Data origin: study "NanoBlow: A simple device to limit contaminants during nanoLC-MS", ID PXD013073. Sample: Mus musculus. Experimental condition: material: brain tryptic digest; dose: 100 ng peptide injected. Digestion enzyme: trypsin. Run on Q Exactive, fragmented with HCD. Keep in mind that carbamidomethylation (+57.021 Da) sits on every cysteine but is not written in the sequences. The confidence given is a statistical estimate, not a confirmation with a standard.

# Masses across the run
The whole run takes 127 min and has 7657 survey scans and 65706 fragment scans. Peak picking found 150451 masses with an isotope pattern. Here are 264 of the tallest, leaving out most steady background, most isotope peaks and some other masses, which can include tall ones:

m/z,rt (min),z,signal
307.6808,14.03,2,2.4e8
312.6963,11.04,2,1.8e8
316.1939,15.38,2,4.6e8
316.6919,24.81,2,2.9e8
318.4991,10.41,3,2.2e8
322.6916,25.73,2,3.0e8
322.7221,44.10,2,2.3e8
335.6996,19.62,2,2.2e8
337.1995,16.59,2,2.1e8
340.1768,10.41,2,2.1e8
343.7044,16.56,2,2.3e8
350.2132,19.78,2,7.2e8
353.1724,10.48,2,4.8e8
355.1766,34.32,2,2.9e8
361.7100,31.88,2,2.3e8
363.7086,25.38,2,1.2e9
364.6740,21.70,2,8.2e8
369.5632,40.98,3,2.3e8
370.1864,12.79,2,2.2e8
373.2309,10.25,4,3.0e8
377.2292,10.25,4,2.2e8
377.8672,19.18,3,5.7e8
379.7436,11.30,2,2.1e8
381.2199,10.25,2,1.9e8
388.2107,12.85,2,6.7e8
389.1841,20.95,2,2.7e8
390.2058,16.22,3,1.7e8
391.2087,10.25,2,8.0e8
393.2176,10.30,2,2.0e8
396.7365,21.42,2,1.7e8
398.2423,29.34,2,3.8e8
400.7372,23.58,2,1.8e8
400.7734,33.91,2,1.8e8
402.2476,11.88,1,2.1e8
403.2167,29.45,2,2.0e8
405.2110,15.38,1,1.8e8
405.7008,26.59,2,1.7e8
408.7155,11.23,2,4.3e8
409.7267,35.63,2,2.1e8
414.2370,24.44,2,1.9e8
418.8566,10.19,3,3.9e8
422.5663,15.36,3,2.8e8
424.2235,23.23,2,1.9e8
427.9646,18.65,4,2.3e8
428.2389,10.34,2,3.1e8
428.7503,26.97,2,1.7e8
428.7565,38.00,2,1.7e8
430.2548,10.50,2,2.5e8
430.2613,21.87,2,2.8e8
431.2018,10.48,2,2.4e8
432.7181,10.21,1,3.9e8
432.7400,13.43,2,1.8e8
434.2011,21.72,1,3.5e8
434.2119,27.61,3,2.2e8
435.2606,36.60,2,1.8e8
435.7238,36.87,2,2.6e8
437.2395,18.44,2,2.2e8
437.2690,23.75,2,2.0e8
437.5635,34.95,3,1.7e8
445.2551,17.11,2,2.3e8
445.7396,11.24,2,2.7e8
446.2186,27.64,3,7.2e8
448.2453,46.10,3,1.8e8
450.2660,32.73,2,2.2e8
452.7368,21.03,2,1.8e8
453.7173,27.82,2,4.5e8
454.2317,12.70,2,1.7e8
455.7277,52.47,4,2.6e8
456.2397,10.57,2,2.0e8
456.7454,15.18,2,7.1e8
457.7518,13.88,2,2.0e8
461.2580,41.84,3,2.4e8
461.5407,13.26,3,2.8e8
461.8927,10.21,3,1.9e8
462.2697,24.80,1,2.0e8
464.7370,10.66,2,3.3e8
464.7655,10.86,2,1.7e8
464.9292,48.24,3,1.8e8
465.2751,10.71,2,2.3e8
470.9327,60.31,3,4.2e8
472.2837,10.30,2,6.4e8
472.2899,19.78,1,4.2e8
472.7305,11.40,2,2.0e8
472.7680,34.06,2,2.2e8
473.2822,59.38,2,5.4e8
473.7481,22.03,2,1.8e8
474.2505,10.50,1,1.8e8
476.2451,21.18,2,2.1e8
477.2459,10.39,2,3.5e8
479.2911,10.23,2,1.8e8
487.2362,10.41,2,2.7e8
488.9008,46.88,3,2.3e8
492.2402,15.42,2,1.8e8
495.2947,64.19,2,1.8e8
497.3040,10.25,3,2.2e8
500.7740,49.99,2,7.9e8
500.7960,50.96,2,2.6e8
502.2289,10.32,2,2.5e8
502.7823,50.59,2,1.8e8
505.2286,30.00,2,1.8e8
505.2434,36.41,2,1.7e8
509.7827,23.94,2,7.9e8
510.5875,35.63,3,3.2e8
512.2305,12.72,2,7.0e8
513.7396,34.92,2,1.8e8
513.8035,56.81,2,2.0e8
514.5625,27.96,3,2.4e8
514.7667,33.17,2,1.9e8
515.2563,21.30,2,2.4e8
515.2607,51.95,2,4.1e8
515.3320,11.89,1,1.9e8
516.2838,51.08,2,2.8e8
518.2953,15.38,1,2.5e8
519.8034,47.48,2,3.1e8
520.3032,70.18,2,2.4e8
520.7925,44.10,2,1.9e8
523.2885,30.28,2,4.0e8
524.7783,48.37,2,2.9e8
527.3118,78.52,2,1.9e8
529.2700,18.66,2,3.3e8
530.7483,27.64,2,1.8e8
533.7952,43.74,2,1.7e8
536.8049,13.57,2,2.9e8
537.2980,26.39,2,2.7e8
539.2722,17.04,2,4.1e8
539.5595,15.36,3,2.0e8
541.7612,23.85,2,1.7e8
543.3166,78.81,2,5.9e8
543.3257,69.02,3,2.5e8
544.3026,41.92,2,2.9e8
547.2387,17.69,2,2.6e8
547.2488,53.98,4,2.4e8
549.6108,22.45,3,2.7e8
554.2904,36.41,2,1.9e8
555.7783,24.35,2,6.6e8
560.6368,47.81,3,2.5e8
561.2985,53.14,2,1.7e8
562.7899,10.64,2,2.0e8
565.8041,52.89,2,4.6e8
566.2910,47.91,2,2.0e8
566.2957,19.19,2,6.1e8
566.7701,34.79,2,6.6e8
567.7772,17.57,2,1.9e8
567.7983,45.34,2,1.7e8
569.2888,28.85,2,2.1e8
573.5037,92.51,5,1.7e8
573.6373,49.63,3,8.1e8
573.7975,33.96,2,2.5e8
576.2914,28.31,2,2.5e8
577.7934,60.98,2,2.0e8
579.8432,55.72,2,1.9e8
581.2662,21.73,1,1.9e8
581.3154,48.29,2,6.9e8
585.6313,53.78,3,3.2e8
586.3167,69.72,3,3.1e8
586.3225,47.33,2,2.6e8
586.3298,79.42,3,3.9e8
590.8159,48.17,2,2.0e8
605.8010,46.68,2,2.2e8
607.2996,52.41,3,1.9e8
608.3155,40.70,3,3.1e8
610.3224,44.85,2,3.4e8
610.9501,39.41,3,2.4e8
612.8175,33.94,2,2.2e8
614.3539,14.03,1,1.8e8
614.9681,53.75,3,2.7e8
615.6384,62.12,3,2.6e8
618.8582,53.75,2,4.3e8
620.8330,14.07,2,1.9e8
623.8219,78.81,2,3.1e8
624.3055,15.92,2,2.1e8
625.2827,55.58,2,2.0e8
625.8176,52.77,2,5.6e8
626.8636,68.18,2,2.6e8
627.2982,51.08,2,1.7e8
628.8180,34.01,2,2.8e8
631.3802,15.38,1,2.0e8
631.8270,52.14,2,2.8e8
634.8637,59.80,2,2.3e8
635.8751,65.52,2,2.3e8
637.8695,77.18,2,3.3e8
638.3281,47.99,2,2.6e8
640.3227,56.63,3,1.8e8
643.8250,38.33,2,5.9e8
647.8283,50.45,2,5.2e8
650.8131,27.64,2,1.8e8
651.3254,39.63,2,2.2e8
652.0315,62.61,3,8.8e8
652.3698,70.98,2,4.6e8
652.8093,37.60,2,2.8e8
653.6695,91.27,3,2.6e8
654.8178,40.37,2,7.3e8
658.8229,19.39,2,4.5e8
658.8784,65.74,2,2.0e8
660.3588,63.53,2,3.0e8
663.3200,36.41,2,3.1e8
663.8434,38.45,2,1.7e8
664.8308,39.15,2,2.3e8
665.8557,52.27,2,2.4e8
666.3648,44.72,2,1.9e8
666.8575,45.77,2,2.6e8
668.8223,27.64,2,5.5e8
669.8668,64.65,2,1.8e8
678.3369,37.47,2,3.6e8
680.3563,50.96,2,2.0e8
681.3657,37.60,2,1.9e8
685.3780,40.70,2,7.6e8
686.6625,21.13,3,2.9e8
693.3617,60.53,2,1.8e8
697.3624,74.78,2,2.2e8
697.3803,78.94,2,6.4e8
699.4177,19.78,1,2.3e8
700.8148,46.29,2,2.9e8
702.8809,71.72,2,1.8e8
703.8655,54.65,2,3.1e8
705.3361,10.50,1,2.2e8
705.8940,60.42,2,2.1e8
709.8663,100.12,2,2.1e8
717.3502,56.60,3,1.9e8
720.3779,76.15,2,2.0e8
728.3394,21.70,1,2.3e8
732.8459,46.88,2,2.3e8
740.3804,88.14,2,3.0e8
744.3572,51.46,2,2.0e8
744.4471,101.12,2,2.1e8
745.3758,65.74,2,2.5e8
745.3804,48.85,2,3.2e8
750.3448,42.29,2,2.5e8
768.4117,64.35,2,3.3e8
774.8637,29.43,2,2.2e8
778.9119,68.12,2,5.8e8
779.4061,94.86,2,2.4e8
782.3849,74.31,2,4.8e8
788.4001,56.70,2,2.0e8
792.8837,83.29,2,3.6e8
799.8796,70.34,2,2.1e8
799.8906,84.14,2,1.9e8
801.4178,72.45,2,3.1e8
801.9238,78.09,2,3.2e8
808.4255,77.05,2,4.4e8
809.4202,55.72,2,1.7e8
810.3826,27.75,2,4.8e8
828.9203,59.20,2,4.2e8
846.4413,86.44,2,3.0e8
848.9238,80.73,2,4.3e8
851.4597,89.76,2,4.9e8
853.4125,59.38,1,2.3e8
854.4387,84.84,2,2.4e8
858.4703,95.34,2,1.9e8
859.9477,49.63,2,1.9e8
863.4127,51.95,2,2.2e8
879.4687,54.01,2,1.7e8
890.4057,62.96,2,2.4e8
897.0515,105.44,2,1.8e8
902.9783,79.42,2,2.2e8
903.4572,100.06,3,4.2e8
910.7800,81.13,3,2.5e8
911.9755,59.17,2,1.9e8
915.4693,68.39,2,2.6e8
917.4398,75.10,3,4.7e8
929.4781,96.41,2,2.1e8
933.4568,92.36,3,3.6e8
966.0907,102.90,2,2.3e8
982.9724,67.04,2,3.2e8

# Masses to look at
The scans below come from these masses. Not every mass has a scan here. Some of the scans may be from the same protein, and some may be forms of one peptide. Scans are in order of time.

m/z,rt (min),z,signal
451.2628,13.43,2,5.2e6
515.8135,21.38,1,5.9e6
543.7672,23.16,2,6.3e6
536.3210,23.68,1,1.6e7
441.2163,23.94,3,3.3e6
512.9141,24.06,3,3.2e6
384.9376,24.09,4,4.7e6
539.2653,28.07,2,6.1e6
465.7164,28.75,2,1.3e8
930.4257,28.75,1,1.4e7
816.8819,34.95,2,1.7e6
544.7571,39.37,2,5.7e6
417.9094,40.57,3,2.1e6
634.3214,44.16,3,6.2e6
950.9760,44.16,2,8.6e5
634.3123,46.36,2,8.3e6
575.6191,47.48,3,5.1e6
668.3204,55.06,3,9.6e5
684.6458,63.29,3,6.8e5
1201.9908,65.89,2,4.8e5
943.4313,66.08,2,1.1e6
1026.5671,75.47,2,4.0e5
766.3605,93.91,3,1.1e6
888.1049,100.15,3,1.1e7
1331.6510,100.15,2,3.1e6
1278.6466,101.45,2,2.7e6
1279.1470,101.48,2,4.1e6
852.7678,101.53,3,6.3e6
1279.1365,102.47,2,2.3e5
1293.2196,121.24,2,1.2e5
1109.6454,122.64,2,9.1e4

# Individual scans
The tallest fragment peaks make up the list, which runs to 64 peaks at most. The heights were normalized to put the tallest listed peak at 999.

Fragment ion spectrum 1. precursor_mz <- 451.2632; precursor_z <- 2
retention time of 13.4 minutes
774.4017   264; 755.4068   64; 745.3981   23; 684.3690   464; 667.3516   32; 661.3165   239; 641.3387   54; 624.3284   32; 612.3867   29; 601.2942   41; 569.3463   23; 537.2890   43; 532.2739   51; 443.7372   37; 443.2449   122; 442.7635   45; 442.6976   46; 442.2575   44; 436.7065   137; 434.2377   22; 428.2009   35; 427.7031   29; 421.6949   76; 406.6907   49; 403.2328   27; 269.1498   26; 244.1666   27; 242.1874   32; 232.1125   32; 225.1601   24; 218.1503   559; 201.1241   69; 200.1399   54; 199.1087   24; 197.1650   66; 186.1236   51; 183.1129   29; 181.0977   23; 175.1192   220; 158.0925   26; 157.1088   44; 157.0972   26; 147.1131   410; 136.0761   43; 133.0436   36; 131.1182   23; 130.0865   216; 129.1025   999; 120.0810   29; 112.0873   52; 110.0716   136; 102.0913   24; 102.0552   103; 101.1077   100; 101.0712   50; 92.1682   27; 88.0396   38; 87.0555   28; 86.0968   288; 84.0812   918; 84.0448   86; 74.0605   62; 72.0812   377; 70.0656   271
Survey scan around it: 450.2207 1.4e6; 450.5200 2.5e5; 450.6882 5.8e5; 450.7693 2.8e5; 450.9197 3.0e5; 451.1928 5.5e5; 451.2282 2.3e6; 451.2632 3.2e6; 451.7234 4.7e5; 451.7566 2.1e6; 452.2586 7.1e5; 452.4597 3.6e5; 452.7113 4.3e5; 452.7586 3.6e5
Peak labels: y1 (147.11); y2 (218.15); b5 (569.35); b6 (684.37); b7 (755.41); y1-H2O (129.10); y1-NH3 (130.09); y2-H2O (200.14); y2-NH3 (201.12); precursor-H2O++ (442.26); imm. P (70.07); imm. T (74.06); imm. K-NH3 (84.08); imm. L/I (86.10); imm. D (88.04); imm. K (101.11); imm. R-NH3 (112.09); precursor-H2O++ isotope (442.76)
Sequence: RPTLTDAK (99%)
Protein: Diacylglycerol kinase beta (Dgkb, Q6NS52)

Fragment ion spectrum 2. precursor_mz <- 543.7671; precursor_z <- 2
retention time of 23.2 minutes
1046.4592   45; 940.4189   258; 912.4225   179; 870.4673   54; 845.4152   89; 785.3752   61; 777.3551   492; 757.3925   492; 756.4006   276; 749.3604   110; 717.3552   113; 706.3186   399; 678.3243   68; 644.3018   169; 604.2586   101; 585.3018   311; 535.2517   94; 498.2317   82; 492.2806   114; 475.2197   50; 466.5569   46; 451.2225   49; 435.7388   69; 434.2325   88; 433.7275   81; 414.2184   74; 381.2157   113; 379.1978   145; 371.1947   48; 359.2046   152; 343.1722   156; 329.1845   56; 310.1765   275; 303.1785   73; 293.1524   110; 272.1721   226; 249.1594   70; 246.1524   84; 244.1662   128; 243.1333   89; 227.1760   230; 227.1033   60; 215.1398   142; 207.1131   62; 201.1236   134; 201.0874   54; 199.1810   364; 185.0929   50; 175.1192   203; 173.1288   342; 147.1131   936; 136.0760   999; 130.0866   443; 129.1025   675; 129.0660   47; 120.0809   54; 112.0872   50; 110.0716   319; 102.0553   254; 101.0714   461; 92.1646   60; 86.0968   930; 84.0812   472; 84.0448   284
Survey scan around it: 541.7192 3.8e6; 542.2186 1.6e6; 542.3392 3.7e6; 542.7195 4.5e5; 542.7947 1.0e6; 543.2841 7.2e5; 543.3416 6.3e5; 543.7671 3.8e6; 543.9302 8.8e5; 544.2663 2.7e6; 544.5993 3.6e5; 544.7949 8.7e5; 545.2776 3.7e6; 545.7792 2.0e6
Peak labels: y1 (147.11); y2 (310.18); y3 (381.22); b3 (343.17); b6 (706.32); b7 (777.36); b8 (940.42); y1-H2O (129.10); y1-NH3 (130.09); y2-NH3 (293.15); a6 (678.32); a7 (749.36); a8 (912.42); precursor-NH3++ (535.25); imm. E-H2O (84.04); imm. K-NH3 (84.08); imm. E (102.06); imm. R-NH3 (112.09); imm. F (120.08); imm. Y (136.08)
Sequence: RADFSEAYK (95%)
Protein: 2',3'-cyclic-nucleotide 3'-phosphodiesterase (Cnp, P16330)

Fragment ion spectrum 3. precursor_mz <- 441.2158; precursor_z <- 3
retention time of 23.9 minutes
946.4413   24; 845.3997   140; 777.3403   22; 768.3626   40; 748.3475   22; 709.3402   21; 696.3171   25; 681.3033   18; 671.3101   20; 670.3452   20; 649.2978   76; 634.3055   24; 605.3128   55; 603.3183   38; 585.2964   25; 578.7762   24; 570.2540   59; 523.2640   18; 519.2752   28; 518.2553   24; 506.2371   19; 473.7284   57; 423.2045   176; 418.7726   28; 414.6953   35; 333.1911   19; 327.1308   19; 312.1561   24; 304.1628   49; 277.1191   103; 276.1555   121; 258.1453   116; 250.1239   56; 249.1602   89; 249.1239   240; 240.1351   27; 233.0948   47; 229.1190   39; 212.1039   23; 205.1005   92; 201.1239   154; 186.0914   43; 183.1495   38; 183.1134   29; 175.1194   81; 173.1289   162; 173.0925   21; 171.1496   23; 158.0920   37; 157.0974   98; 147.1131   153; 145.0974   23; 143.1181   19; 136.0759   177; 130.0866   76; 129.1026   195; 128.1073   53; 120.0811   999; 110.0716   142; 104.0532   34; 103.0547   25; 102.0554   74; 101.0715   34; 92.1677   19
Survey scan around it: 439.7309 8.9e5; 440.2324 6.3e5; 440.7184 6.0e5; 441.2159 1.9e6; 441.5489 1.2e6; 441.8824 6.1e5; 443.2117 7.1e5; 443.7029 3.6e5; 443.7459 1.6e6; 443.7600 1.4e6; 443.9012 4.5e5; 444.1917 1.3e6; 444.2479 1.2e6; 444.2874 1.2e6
Peak labels: y1 (147.11); y2 (276.16); y4 (519.28); y5 (634.31); y6 (748.35); y7 (845.40); y7++ (423.20); y8 (946.44); y8++ (473.73); y9++ (523.26); b2 (277.12); y1-H2O (129.10); y1-NH3 (130.09); y2-H2O (258.15); y7-NH3++ (414.70); y10-H2O++ (578.78); b6-NH3 (671.31); a2 (249.12); int. VT-CO (173.13); int. VT-H2O (183.11); int. VT (201.12); int. PN (212.10); int. EV (229.12); int. PND (327.13); int. PNDKD (570.25); imm. E (102.06); imm. F (120.08)
Sequence: FEVTPNDKDEK (99%)
Protein: Diacylglycerol kinase beta (Dgkb, Q6NS52)

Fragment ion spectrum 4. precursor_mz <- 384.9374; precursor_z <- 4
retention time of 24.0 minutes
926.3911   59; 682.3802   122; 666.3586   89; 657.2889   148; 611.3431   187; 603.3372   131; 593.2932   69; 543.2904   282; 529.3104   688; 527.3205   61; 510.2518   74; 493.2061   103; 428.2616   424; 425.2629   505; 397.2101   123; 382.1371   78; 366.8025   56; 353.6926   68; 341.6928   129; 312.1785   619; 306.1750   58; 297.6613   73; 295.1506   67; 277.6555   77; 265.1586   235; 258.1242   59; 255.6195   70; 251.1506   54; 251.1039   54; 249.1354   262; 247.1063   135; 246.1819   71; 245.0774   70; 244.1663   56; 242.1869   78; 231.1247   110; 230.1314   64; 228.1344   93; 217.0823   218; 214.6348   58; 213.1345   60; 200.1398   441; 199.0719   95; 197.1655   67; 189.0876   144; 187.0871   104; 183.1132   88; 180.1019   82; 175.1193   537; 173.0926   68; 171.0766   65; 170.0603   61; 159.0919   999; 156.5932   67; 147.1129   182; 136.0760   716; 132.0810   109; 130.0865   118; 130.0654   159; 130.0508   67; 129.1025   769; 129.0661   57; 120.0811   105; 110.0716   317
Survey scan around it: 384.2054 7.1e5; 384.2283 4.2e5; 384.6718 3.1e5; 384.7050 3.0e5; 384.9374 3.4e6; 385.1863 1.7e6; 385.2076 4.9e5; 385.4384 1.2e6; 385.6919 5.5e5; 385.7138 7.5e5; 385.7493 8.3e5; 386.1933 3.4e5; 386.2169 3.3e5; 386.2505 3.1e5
Peak labels: y1 (175.12); y2 (312.18); y2++ (156.59); y3 (425.26); y3++ (213.13); y4 (611.34); y4++ (306.18); y5 (682.38); y5++ (341.69); y5+++ (228.13); b4++ (255.62); b8 (926.39); y2-NH3 (295.15); y4-NH3++ (297.66); y6-H2O++ (397.21); b2-NH3 (249.14); b4-NH3 (493.21); b4-NH3++ (247.11); int. ES-CO (189.09); int. ES-H2O (199.07); int. ES (217.08); int. AW-CO (230.13); int. ED (245.08); int. LH (251.15); int. AW (258.12); int. HED (382.14); imm. H (110.07); imm. W (159.09)
Sequence: KHEDESEAWLHR (99%)
Protein: A-type potassium channel modulatory protein DPP6 (Dpp6, Q9Z218)

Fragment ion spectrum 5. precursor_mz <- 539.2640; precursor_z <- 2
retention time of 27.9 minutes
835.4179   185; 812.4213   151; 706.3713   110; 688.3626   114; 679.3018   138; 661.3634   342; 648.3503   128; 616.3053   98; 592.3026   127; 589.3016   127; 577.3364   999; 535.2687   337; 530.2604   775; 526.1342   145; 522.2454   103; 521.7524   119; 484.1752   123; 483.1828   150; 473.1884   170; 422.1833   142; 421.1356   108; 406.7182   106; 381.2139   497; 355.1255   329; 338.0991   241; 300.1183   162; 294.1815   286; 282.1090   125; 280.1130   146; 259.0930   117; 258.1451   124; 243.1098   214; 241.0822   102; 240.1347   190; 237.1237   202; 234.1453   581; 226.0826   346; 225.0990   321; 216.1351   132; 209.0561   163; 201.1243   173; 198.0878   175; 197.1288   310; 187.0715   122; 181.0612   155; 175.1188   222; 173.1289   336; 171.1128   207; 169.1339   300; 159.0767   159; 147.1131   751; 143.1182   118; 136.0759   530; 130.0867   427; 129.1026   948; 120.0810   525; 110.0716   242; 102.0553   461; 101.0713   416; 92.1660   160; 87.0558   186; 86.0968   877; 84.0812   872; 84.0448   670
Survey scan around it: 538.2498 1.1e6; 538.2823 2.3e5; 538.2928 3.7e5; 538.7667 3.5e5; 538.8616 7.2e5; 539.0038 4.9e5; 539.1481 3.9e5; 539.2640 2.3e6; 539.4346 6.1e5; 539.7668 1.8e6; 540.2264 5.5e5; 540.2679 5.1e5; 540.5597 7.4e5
Peak labels: y1 (147.11); y2 (234.15); y3 (381.21); y5 (577.34); y6 (706.37); y7 (835.42); b2 (243.11); y1-H2O (129.10); y1-NH3 (130.09); y2-H2O (216.14); y6-H2O (688.36); b2-H2O (225.10); b2-NH3 (226.08); b3-NH3 (355.13); b4-H2O (483.18); b6-H2O (679.30); a1 (101.07); precursor-H2O++ (530.26); imm. E-H2O (84.04); imm. K-NH3 (84.08); imm. N (87.06); imm. E (102.06); imm. F (120.08)
Sequence: QNEEPVFSK (99%)
Protein: A-type potassium channel modulatory protein DPP6 (Dpp6, Q9Z218)

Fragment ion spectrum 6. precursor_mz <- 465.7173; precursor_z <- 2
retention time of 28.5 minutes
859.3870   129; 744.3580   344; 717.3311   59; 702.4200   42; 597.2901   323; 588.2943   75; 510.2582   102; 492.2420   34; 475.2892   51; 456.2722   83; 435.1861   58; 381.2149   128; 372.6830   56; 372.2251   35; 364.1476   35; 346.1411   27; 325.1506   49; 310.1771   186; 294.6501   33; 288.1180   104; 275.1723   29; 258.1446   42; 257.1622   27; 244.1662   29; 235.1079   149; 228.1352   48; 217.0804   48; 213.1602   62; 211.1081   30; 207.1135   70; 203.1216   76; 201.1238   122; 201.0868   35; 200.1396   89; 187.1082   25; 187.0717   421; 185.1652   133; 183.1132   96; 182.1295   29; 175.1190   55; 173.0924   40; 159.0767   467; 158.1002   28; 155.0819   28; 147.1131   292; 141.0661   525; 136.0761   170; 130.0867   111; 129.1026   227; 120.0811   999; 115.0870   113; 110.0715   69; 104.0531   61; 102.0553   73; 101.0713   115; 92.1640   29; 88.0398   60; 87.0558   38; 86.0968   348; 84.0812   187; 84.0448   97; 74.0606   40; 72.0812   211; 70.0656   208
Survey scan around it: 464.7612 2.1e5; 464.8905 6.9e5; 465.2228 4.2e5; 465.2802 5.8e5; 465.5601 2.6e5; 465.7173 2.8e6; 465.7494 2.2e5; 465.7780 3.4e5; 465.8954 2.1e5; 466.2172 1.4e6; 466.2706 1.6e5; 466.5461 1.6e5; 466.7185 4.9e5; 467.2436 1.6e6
Relative to scan 2, this peptide measures about 156.10 Da lighter. Recurring here: that scan's y1, y2 and y3. Moved by the same mass: that scan's b3 to 187.07 (b2 here).
Peak labels: y1 (147.11); y2 (310.18); y3 (381.21); y4 (510.26); y5 (597.29); y6 (744.36); y6++ (372.68); y7 (859.39); b2 (187.07); y1-H2O (129.10); y1-NH3 (130.09); y4-H2O (492.24); a2 (159.08); int. EA-CO (173.09); int. EA (201.09); int. FS-CO (207.11); int. SE (217.08); int. FS (235.11); int. SEA (288.12); int. FSEA (435.19); imm. E-H2O (84.04); imm. K-NH3 (84.08); imm. D (88.04); imm. E (102.06); imm. F (120.08); imm. Y (136.08)
Sequence: ADFSEAYK (99%)
Protein: 2',3'-cyclic-nucleotide 3'-phosphodiesterase (Cnp, P16330)

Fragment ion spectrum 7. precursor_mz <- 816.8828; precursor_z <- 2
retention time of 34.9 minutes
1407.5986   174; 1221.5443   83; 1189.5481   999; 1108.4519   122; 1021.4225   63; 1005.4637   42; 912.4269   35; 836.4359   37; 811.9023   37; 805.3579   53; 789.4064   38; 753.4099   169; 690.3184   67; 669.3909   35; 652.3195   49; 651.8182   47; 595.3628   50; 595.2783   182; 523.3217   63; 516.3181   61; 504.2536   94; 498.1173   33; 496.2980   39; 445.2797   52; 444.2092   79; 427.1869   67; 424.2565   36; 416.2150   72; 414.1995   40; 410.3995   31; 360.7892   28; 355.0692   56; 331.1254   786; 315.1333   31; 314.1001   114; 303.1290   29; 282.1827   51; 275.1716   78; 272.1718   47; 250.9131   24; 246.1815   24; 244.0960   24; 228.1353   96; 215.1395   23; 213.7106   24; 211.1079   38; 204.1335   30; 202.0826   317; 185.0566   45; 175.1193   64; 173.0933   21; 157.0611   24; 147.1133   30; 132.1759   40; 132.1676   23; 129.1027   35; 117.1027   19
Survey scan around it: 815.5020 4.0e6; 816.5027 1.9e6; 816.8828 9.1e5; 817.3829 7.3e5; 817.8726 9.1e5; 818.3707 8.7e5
Peak labels: y1 (175.12); y4 (504.25); y6 (690.32); y9 (1005.46); y11 (1189.55); y11++ (595.28); y12++ (651.82); b2 (202.08); b3 (331.13); b4 (444.21); b2-NH3 (185.06); b3-NH3 (314.10); b4-NH3 (427.19); a3 (303.13); a4 (416.22); int. ADQ (315.13); int. VADQ (414.20); y12++ isotope (652.32)
Sequence: SNEIPSTDVADQSNR (99%)
Protein: BDNF/NT-3 growth factors receptor (Ntrk2, P15209)

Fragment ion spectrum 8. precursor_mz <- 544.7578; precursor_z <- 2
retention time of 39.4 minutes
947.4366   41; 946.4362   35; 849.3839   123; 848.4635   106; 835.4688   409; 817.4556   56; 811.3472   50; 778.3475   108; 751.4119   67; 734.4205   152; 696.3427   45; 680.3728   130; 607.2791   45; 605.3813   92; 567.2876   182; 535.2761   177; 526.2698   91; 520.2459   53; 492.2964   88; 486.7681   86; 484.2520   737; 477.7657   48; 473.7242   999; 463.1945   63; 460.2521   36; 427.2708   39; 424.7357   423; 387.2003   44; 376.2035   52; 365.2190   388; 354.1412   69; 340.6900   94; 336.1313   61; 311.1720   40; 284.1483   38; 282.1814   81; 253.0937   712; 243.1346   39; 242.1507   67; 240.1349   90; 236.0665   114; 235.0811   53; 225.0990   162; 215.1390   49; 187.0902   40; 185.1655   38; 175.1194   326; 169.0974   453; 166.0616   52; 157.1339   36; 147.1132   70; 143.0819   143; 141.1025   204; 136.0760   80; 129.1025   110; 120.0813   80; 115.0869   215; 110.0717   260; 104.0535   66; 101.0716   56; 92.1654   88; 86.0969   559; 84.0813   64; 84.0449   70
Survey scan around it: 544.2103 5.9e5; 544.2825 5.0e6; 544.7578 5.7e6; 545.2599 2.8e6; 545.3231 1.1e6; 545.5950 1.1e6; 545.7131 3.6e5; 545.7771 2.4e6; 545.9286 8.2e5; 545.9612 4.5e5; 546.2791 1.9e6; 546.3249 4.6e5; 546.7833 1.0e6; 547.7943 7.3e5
Peak labels: no assignments
Sequence: unknown
Part of the spectrum fits: DHTEIVFAR (2+), giving y1 (175.12); b2 (253.09); b3 (354.14); y4 (492.30); y5 (605.38); y6 (734.42); y7 (835.47)

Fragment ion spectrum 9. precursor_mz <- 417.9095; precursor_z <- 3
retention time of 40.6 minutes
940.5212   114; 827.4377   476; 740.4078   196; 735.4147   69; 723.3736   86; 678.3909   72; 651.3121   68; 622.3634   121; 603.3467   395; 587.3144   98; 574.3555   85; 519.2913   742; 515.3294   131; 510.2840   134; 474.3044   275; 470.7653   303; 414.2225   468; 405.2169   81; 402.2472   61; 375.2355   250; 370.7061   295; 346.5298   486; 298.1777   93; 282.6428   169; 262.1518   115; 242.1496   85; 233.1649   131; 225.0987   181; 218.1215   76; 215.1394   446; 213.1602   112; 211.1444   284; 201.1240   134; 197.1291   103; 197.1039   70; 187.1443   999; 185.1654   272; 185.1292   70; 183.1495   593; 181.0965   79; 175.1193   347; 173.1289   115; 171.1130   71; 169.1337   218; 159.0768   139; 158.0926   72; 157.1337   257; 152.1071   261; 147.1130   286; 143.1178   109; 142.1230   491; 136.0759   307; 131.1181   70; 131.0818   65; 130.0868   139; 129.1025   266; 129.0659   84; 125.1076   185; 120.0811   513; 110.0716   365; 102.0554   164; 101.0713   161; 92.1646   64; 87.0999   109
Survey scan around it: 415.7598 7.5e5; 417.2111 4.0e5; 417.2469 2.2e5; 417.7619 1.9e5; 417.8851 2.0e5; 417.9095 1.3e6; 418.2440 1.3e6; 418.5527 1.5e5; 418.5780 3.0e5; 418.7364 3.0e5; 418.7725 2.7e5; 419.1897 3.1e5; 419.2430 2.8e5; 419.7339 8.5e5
Peak labels: y1 (175.12); y2 (262.15); y3 (375.24); y4 (474.30); y5 (603.35); y6 (740.41); y6++ (370.71); y7 (827.44); y7++ (414.22); y8 (940.52); y8++ (470.77); y9++ (519.29); y9+++ (346.53); b2 (215.14); y1-NH3 (158.09); y6-NH3 (723.37); y7-H2O++ (405.22); y9-H2O++ (510.28); b2-H2O (197.13); a2 (187.14); int. LS-CO (173.13); int. PL-CO (183.15); int. VI-CO (185.17); int. SH-CO (197.10); int. LS (201.12); int. PL (211.14); int. VI (213.16); int. SH (225.10); int. PLS (298.18); imm. E (102.06); imm. H (110.07)
Sequence: LTPLSHEVISR (99%)
Protein: Eukaryotic translation initiation factor 2 subunit 3, X-linked (Eif2s3x, Q9Z0N1)

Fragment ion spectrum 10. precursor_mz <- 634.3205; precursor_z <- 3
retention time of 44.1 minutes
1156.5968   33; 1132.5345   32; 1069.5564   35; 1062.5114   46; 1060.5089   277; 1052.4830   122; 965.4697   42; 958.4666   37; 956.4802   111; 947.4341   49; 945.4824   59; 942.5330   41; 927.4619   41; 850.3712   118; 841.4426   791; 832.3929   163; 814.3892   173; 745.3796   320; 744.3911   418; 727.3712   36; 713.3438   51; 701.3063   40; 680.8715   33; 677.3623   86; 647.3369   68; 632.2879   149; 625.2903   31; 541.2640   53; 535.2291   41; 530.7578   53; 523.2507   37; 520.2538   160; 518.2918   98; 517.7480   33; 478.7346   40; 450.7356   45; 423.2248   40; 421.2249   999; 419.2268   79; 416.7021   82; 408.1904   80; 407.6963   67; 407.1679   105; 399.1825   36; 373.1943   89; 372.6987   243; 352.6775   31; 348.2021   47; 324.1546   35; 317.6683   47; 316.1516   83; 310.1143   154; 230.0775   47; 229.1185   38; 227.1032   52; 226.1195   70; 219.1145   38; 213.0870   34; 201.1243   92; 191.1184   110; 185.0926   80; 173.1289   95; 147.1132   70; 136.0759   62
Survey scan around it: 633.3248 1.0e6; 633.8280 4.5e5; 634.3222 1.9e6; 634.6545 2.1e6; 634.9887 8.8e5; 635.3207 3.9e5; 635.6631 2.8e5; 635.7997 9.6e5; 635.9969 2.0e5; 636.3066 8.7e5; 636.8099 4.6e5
Peak labels: y1 (147.11); y4 (419.23); y5 (518.29); y6 (647.34); y7 (744.39); y7++ (372.70); y8 (841.44); y8++ (421.22); y9++ (478.73); y10 (1069.56); y11 (1156.60); b3 (348.20); b5 (520.25); b8 (832.39); b8++ (416.70); b9 (945.48); b10 (1060.51); b10++ (530.76); y2-NH3 (201.12); y7-NH3 (727.37); b8-H2O (814.39); b8-H2O++ (407.70); b8-NH3++ (408.19); b9-H2O (927.46); int. DP-CO (185.09); int. DP (213.09); int. PQ (226.12); int. PE (227.10); int. LD (229.12); int. HGD (310.11); int. SLD (316.15); int. PPE (324.15); int. PHGD (407.17); int. LDPP (423.22); int. PQSLD (541.26)
Sequence: IPHGDPQSLDPPEVSNAK (99%)
Protein: A-type potassium channel modulatory protein DPP6 (Dpp6, Q9Z218)

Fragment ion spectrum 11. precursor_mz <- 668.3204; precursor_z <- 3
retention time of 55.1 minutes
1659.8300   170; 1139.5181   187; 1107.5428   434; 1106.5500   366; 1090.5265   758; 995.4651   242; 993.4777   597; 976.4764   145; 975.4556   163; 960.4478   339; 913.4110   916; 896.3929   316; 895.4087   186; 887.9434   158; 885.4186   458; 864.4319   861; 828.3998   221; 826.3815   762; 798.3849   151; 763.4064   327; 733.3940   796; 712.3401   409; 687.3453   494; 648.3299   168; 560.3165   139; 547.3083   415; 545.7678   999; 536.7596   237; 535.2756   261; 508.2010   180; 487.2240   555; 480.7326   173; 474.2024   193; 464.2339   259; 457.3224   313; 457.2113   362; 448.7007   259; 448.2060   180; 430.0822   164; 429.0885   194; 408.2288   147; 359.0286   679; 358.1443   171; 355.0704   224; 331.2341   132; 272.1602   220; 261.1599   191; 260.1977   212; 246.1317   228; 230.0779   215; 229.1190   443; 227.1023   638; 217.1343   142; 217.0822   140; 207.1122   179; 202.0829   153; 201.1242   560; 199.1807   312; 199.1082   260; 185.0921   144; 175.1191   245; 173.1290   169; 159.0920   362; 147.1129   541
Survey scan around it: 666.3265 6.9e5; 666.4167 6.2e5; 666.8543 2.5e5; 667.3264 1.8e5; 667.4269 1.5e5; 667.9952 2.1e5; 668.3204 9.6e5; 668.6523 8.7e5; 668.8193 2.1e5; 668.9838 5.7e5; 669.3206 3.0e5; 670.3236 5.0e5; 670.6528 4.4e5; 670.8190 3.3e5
Peak labels: y1 (147.11); y2 (260.20); y3 (331.23); y5 (547.31); y6 (733.39); y7 (864.43); y8 (993.48); y9 (1090.53); y9++ (545.77); b2 (230.08); b4 (487.22); b7 (712.34); b8 (826.38); b9 (913.41); b9++ (457.21); b11 (1139.52); y8-H2O (975.46); y9-H2O++ (536.76); y15-NH3++ (828.40); b9-H2O (895.41); b9-NH3 (896.39); b9-H2O++ (448.21); b9-NH3++ (448.70); a2 (202.08); a8 (798.38); a9 (885.42); int. SP (185.09); int. PE-CO (199.11); int. SE (217.08); int. PE (227.10); int. PEM (358.14); int. WSEA (474.20); imm. W (159.09)
Sequence: DNTRPGANSPEMWSEAIK (99%)
Protein: ATP-dependent RNA helicase DDX1 (Ddx1, Q91VR5)

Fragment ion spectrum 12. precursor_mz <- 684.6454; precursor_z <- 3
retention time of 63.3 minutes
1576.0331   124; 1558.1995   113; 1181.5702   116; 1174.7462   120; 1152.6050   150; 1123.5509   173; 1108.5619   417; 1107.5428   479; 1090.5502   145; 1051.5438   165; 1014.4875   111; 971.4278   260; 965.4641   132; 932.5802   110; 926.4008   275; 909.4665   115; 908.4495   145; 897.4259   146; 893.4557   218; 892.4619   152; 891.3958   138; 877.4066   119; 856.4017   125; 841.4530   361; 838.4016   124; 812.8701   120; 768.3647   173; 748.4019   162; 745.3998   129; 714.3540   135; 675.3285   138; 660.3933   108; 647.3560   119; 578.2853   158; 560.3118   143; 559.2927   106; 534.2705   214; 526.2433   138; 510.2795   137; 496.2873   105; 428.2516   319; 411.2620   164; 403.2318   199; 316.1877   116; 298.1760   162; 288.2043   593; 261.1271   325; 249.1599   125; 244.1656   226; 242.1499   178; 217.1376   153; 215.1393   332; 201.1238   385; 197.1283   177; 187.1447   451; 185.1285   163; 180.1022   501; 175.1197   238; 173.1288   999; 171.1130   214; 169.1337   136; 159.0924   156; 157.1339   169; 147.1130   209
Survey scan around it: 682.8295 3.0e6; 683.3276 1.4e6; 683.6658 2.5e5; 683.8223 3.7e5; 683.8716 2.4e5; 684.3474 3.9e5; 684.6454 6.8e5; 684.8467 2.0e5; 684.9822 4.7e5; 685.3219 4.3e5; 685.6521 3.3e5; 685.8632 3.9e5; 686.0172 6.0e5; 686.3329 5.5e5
Peak labels: y1 (175.12); y2 (288.20); y3 (403.23); y4 (534.27); y5 (647.36); y6 (748.40); y7 (908.45); y8 (965.46); y16++ (926.40); b2 (201.12); y7-NH3 (891.40); a2 (173.13); a3 (244.17)
Sequence: TVAESHEGEFGCTLMDLR (99%)
Protein: Plasma membrane calcium-transporting ATPase 4 (Atp2b4, Q6Q477)

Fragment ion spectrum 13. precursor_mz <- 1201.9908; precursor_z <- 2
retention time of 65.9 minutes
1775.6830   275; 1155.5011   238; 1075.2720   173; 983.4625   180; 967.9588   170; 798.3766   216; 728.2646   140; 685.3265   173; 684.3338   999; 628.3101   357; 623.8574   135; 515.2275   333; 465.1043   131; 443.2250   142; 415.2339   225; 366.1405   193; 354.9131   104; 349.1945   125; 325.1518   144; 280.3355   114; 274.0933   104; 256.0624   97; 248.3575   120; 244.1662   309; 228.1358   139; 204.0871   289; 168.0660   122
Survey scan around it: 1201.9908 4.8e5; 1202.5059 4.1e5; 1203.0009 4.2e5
Peak labels: y2 (244.17); y4 (415.23); y7 (684.33); y8 (798.38); y11 (983.46); y13 (1155.50); y18 (1775.68); b4 (515.23); b5 (628.31); int. LN (228.14); int. NNLT (443.23)
Sequence: [+42.0106]-MLNNLTDCEDGDGGANPGDGNPK (90%)
Protein: Isoform 2 of Solute carrier family 12 member 5 (Slc12a5, Q91V14-2) (or a close relative)

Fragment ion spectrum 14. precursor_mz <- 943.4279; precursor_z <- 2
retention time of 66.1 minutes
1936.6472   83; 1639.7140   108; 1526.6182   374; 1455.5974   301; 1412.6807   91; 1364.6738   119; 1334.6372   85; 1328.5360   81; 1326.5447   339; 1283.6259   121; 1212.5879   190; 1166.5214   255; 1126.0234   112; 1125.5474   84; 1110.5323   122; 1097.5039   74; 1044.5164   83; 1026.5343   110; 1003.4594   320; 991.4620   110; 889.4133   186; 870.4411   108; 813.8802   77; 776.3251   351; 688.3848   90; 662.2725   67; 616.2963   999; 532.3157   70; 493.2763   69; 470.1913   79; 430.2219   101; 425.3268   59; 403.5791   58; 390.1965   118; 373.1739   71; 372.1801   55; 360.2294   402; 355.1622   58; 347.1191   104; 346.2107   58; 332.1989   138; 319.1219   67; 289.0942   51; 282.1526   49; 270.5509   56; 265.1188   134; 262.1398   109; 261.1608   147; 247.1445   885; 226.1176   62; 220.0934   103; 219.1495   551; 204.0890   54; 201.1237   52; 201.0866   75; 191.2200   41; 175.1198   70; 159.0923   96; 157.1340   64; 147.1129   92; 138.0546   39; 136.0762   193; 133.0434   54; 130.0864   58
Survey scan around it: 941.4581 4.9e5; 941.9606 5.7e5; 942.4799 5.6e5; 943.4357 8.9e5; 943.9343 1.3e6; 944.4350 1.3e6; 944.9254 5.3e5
Peak labels: y1 (147.11); y2 (262.14); y3 (390.20); y5 (616.30); y6 (776.33); y7 (889.41); y8 (1003.46); y9 (1166.52); y10 (1326.54); y11 (1455.60); y12 (1526.62); y13 (1639.71); b2 (247.14); b3 (360.23); b9 (1110.53); y1-NH3 (130.09); y3-NH3 (373.17); a2 (219.15); int. AE (201.09); int. FL (261.16); int. FLA (332.20); int. PEQ (355.16); int. PEQD (470.19); imm. C(cam) (133.04); imm. Y (136.08)
Sequence: VFLAECYNLCPEQDK (99%)
Protein: BDNF/NT-3 growth factors receptor (Ntrk2, P15209)

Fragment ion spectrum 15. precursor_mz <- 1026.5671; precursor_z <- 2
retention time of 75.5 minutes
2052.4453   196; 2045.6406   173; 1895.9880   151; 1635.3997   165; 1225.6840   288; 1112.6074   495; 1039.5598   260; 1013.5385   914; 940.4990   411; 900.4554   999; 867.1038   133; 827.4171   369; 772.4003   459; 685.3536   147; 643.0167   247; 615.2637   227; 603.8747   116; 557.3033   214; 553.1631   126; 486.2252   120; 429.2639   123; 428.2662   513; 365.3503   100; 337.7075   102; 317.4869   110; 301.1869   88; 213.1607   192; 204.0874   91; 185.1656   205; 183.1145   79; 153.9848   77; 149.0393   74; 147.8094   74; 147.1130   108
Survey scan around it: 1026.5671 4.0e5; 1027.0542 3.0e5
Peak labels: y4 (428.27); y5 (557.30); y6 (685.35); y7 (772.40); y9 (900.46); y10 (1013.54); y11 (1112.61); y12 (1225.68); b2 (213.16); b7 (827.42); b8 (940.50); b9 (1039.56); a2 (185.17)
Sequence: VIIEDEQLVLGASQEPVGR (99%)
Protein: Twinfilin-2 (Twf2, Q9Z0P5)

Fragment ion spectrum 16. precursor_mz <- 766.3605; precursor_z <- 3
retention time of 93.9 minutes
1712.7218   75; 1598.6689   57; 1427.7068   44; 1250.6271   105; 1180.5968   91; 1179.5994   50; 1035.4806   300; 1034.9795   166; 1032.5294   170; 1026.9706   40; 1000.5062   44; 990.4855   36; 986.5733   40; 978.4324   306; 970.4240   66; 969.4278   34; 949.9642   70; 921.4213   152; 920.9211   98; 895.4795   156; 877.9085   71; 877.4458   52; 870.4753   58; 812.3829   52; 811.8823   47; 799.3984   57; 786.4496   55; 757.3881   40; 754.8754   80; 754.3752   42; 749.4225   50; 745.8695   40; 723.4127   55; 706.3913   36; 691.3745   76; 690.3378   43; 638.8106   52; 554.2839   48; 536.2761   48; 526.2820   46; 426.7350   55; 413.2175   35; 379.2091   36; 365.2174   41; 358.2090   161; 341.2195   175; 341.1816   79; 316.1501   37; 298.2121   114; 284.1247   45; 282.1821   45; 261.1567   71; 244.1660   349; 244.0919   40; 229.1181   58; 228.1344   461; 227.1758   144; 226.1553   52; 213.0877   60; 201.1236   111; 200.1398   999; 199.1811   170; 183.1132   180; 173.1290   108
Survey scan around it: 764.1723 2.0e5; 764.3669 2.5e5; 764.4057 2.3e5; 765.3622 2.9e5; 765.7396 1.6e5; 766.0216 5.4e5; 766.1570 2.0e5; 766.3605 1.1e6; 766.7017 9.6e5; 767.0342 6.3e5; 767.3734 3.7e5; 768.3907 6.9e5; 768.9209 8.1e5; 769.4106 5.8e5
Peak labels: y2 (244.17); y3 (358.21); y6 (691.37); y8 (895.48); y9 (1032.53); y10 (1179.60); y11 (1250.63); y12++ (690.34); y13++ (754.38); y14++ (811.88); y16++ (920.92); y17++ (978.43); y18++ (1034.98); b2 (228.13); b3 (341.22); b18++ (1026.97); y2-H2O (226.16); y3-NH3 (341.18); y8-H2O (877.45); y13-NH3++ (745.87); y17-H2O++ (969.43); a2 (200.14); int. LI-CO (199.18); int. ID-CO (201.12); int. LI (227.18); int. ID (229.12); int. DQ (244.09); int. IDS (316.15); y13++ isotope (754.88); y14++ isotope (812.38); y16++ isotope (921.42); y18++ isotope (1035.48); y10 isotope (1180.60)
Sequence: NLIDSMDQEAFHGFSFVNPK as its M+1 isotope (90%)
Protein: Protein kinase C delta type (Prkcd, P28867)

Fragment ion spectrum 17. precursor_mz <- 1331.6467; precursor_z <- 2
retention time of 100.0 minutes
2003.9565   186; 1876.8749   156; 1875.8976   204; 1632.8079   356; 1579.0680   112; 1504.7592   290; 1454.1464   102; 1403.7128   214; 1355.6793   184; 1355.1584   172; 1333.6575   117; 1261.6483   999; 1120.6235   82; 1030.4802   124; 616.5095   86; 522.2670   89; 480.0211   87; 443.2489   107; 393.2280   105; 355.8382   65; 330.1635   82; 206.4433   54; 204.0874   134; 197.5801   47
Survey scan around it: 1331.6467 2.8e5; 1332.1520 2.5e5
Peak labels: y3 (393.23); y4 (522.27); y11 (1261.65); y13 (1403.71); y14 (1504.76); y16 (1632.81); y18 (1875.90); y20 (2003.96); b4 (443.25); b10 (1030.48); int. SLE (330.16)
Sequence: LSLESEGANEGATAAPELSALEEAFR (90%)
Protein: Tubulin polymerization-promoting protein (Tppp, Q7TQD2)

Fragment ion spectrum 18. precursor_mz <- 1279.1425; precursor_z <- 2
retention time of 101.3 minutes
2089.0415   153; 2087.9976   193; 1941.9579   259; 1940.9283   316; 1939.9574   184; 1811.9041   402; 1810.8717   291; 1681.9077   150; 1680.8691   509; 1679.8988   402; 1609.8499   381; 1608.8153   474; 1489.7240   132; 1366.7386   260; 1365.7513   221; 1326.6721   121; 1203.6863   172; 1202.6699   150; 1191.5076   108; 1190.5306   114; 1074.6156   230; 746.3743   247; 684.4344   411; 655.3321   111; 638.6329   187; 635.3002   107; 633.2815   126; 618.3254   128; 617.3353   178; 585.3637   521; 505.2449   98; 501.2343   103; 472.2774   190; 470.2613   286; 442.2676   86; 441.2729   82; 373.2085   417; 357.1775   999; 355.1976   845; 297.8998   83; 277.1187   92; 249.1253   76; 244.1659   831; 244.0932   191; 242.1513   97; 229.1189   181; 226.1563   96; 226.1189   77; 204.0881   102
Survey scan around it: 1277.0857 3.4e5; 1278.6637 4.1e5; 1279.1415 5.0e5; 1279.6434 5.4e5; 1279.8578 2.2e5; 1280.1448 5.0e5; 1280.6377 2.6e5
Peak labels: y2 (244.17); y3 (373.21); y4 (472.28); y5 (585.36); y6 (684.43); y9 (1074.62); y10 (1202.67); y11 (1365.75); y14 (1680.87); y15 (1811.90); y16 (1940.93); y17 (2088.00); b2 (229.12); b3 (357.18); b4 (470.26); b5 (617.34); b6 (746.37); y2-H2O (226.16); y3-H2O (355.20); a4 (442.27); int. QL (242.15); int. DQ (244.09); int. FE-CO (249.13); int. FE (277.12); int. VLVE (441.27)
Sequence: LDQLFEMADQ[+0.9840]YQYQVVLVEPK (70%); else other (30%)
Protein: 2',3'-cyclic-nucleotide 3'-phosphodiesterase (Cnp, P16330), if the peptide is right

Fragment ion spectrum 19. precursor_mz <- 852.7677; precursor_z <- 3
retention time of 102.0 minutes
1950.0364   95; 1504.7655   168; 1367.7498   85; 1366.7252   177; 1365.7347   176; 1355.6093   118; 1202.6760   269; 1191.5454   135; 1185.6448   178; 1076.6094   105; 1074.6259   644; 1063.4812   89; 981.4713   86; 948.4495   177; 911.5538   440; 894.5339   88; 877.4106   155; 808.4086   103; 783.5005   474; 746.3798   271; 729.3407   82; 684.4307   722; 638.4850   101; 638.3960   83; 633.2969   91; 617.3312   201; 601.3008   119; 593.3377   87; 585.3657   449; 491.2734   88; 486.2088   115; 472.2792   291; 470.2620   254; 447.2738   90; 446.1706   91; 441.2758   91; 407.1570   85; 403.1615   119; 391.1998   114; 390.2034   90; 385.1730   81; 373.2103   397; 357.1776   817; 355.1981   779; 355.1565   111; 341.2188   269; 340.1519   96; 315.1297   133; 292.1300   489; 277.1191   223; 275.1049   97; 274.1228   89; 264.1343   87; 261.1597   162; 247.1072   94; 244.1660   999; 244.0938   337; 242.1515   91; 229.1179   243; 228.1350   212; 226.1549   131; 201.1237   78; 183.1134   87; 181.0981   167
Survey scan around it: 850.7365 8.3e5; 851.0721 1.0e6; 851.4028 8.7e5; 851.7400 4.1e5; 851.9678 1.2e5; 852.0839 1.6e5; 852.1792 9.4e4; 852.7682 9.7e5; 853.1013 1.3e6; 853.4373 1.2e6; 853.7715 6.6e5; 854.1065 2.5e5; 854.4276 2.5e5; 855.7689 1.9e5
Peak labels: y2 (244.17); y3 (373.21); y4 (472.28); y5 (585.37); y6 (684.43); y7 (783.50); y8 (911.55); y9 (1074.63); y10 (1202.68); y11 (1365.73); b2 (229.12); b3 (357.18); b4 (470.26); b5 (617.33); b6 (746.38); b7 (877.41); b8 (948.45); b9 (1063.48); b10 (1191.55); y2-H2O (226.15); y3-H2O (355.20); y8-NH3 (894.53); y8-H2O++ (447.27); y10-NH3 (1185.64); y10-NH3++ (593.34); b3-NH3 (340.15); b6-NH3 (729.34); a2 (201.12); int. QV (228.14); int. QL (242.15); int. DQ (244.09); int. LF (261.16); int. QY-CO (264.13); int. FE (277.12); int. QY (292.13); int. ADQ (315.13); int. LFE (390.20); int. YQV (391.20); int. DQY (407.16); int. MADQ (446.17)
Sequence: LDQLFEMADQYQYQVVLVEPK (99%)
Protein: 2',3'-cyclic-nucleotide 3'-phosphodiesterase (Cnp, P16330)

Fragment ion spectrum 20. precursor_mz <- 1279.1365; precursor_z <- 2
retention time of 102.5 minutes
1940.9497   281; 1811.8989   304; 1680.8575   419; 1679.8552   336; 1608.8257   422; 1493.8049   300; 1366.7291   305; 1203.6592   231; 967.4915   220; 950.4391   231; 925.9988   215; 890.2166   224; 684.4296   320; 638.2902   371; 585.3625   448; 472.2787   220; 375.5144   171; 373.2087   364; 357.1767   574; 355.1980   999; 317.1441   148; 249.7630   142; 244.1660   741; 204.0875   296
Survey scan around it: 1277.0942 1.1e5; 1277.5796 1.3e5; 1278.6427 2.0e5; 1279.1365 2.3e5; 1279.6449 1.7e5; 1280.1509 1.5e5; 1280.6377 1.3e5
Peak labels: y2 (244.17); y3 (373.21); y4 (472.28); y5 (585.36); y6 (684.43); y10 (1203.66); y11 (1366.73); y14 (1680.86); y15 (1811.90); y16 (1940.95); b3 (357.18); y3-H2O (355.20)
Sequence: LDQLFEMADQYQYQ[+0.9840]VVLVEPK (50%); else LDQLFEMADQYQ[+0.9840]YQVVLVEPK (45%)
These differ only in where the modification sits.
Protein: 2',3'-cyclic-nucleotide 3'-phosphodiesterase (Cnp, P16330)

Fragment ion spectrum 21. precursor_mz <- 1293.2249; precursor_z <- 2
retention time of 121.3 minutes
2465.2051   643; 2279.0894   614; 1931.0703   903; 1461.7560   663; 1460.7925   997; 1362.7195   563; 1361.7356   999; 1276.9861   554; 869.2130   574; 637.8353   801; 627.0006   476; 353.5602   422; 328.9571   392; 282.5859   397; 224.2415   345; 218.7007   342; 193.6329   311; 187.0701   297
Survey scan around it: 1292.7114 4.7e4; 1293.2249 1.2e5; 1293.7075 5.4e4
Peak labels: y12 (1362.72); y13 (1461.76); b2 (187.07)
Sequence: ADLGKIVLTNPVCTEVGEKIALSR as its M+2 isotope (60%); else other (40%)
Protein: Eukaryotic translation initiation factor 2 subunit 3, X-linked (Eif2s3x, Q9Z0N1) (or a close relative), if the peptide is right

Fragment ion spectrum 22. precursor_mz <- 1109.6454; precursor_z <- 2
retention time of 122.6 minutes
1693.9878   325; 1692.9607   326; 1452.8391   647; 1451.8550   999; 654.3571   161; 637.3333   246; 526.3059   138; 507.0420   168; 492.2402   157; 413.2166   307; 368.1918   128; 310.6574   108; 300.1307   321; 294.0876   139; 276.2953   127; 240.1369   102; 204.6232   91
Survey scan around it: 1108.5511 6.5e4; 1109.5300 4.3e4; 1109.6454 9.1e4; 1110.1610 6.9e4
Peak labels: y14 (1451.86); b3 (300.13); b4 (413.22); b5 (526.31); b6 (654.36); b6-NH3 (637.33)
Sequence: NGQLIQLPVAEIVVGDIAQIK (90%)
Protein: Plasma membrane calcium-transporting ATPase 4 (Atp2b4, Q6Q477)

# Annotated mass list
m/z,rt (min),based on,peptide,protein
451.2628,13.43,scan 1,RPTLTDAK,Dgkb
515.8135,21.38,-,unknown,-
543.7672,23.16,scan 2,RADFSEAYK,Cnp
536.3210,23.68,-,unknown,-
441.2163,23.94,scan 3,FEVTPNDKDEK,Dgkb
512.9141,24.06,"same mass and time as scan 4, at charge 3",KHEDESEAWLHR,Dpp6
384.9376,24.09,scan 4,KHEDESEAWLHR,Dpp6
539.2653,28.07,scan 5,QNEEPVFSK,Dpp6
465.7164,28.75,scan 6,ADFSEAYK,Cnp
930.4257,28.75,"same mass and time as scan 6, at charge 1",ADFSEAYK,Cnp
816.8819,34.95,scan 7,SNEIPSTDVADQSNR,Ntrk2
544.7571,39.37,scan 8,unknown,-
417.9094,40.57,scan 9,LTPLSHEVISR,Eif2s3x
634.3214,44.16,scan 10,IPHGDPQSLDPPEVSNAK,Dpp6
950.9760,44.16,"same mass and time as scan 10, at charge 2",IPHGDPQSLDPPEVSNAK,Dpp6
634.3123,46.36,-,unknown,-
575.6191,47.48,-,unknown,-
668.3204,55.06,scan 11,DNTRPGANSPEMWSEAIK,Ddx1
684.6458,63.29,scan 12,TVAESHEGEFGCTLMDLR,Atp2b4
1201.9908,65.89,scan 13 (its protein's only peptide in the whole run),[+42.0106]-MLNNLTDCEDGDGGANPGDGNPK,Slc12a5 (or a close relative) (rests on one peptide)
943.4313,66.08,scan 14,VFLAECYNLCPEQDK,Ntrk2
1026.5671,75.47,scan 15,VIIEDEQLVLGASQEPVGR,Twf2
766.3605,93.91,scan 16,NLIDSMDQEAFHGFSFVNPK as its M+1 isotope,Prkcd
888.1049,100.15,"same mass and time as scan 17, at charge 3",LSLESEGANEGATAAPELSALEEAFR,Tppp
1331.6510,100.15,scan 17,LSLESEGANEGATAAPELSALEEAFR,Tppp
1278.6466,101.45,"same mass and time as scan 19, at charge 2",LDQLFEMADQYQYQVVLVEPK,Cnp
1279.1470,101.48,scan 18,LDQLFEMADQ[+0.9840]YQYQVVLVEPK (uncertain),"Cnp, if the peptide is right"
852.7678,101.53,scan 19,LDQLFEMADQYQYQVVLVEPK,Cnp
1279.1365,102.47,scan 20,LDQLFEMADQYQYQ[+0.9840]VVLVEPK (site uncertain),Cnp
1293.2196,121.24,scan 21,ADLGKIVLTNPVCTEVGEKIALSR as its M+2 isotope (uncertain),"Eif2s3x (or a close relative), if the peptide is right"
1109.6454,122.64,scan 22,NGQLIQLPVAEIVVGDIAQIK,Atp2b4

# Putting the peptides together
- Scans 1 and 3: 2 peptides of Diacylglycerol kinase beta (Dgkb, Q6NS52). These scans cover residues 562-572 and 692-699 of its 802 residues.
- Scans 2, 6, 19 and 20: 3 peptides of 2',3'-cyclic-nucleotide 3'-phosphodiesterase (Cnp, P16330). These scans cover residues 93-101 and 130-150 of its 420 residues. Scan 18 may belong here too.
- Scans 4, 5 and 10: 3 peptides of A-type potassium channel modulatory protein DPP6 (Dpp6, Q9Z218). These scans cover residues 163-180 and 360-380 of its 804 residues.
- Scans 7 and 14: 2 peptides of BDNF/NT-3 growth factors receptor (Ntrk2, P15209). These scans cover residues 413-427 and 551-565 of its 821 residues.
- Scans 12 and 22: 2 peptides of Plasma membrane calcium-transporting ATPase 4 (Atp2b4, Q6Q477). These scans cover residues 13-30 and 195-215 of its 1205 residues.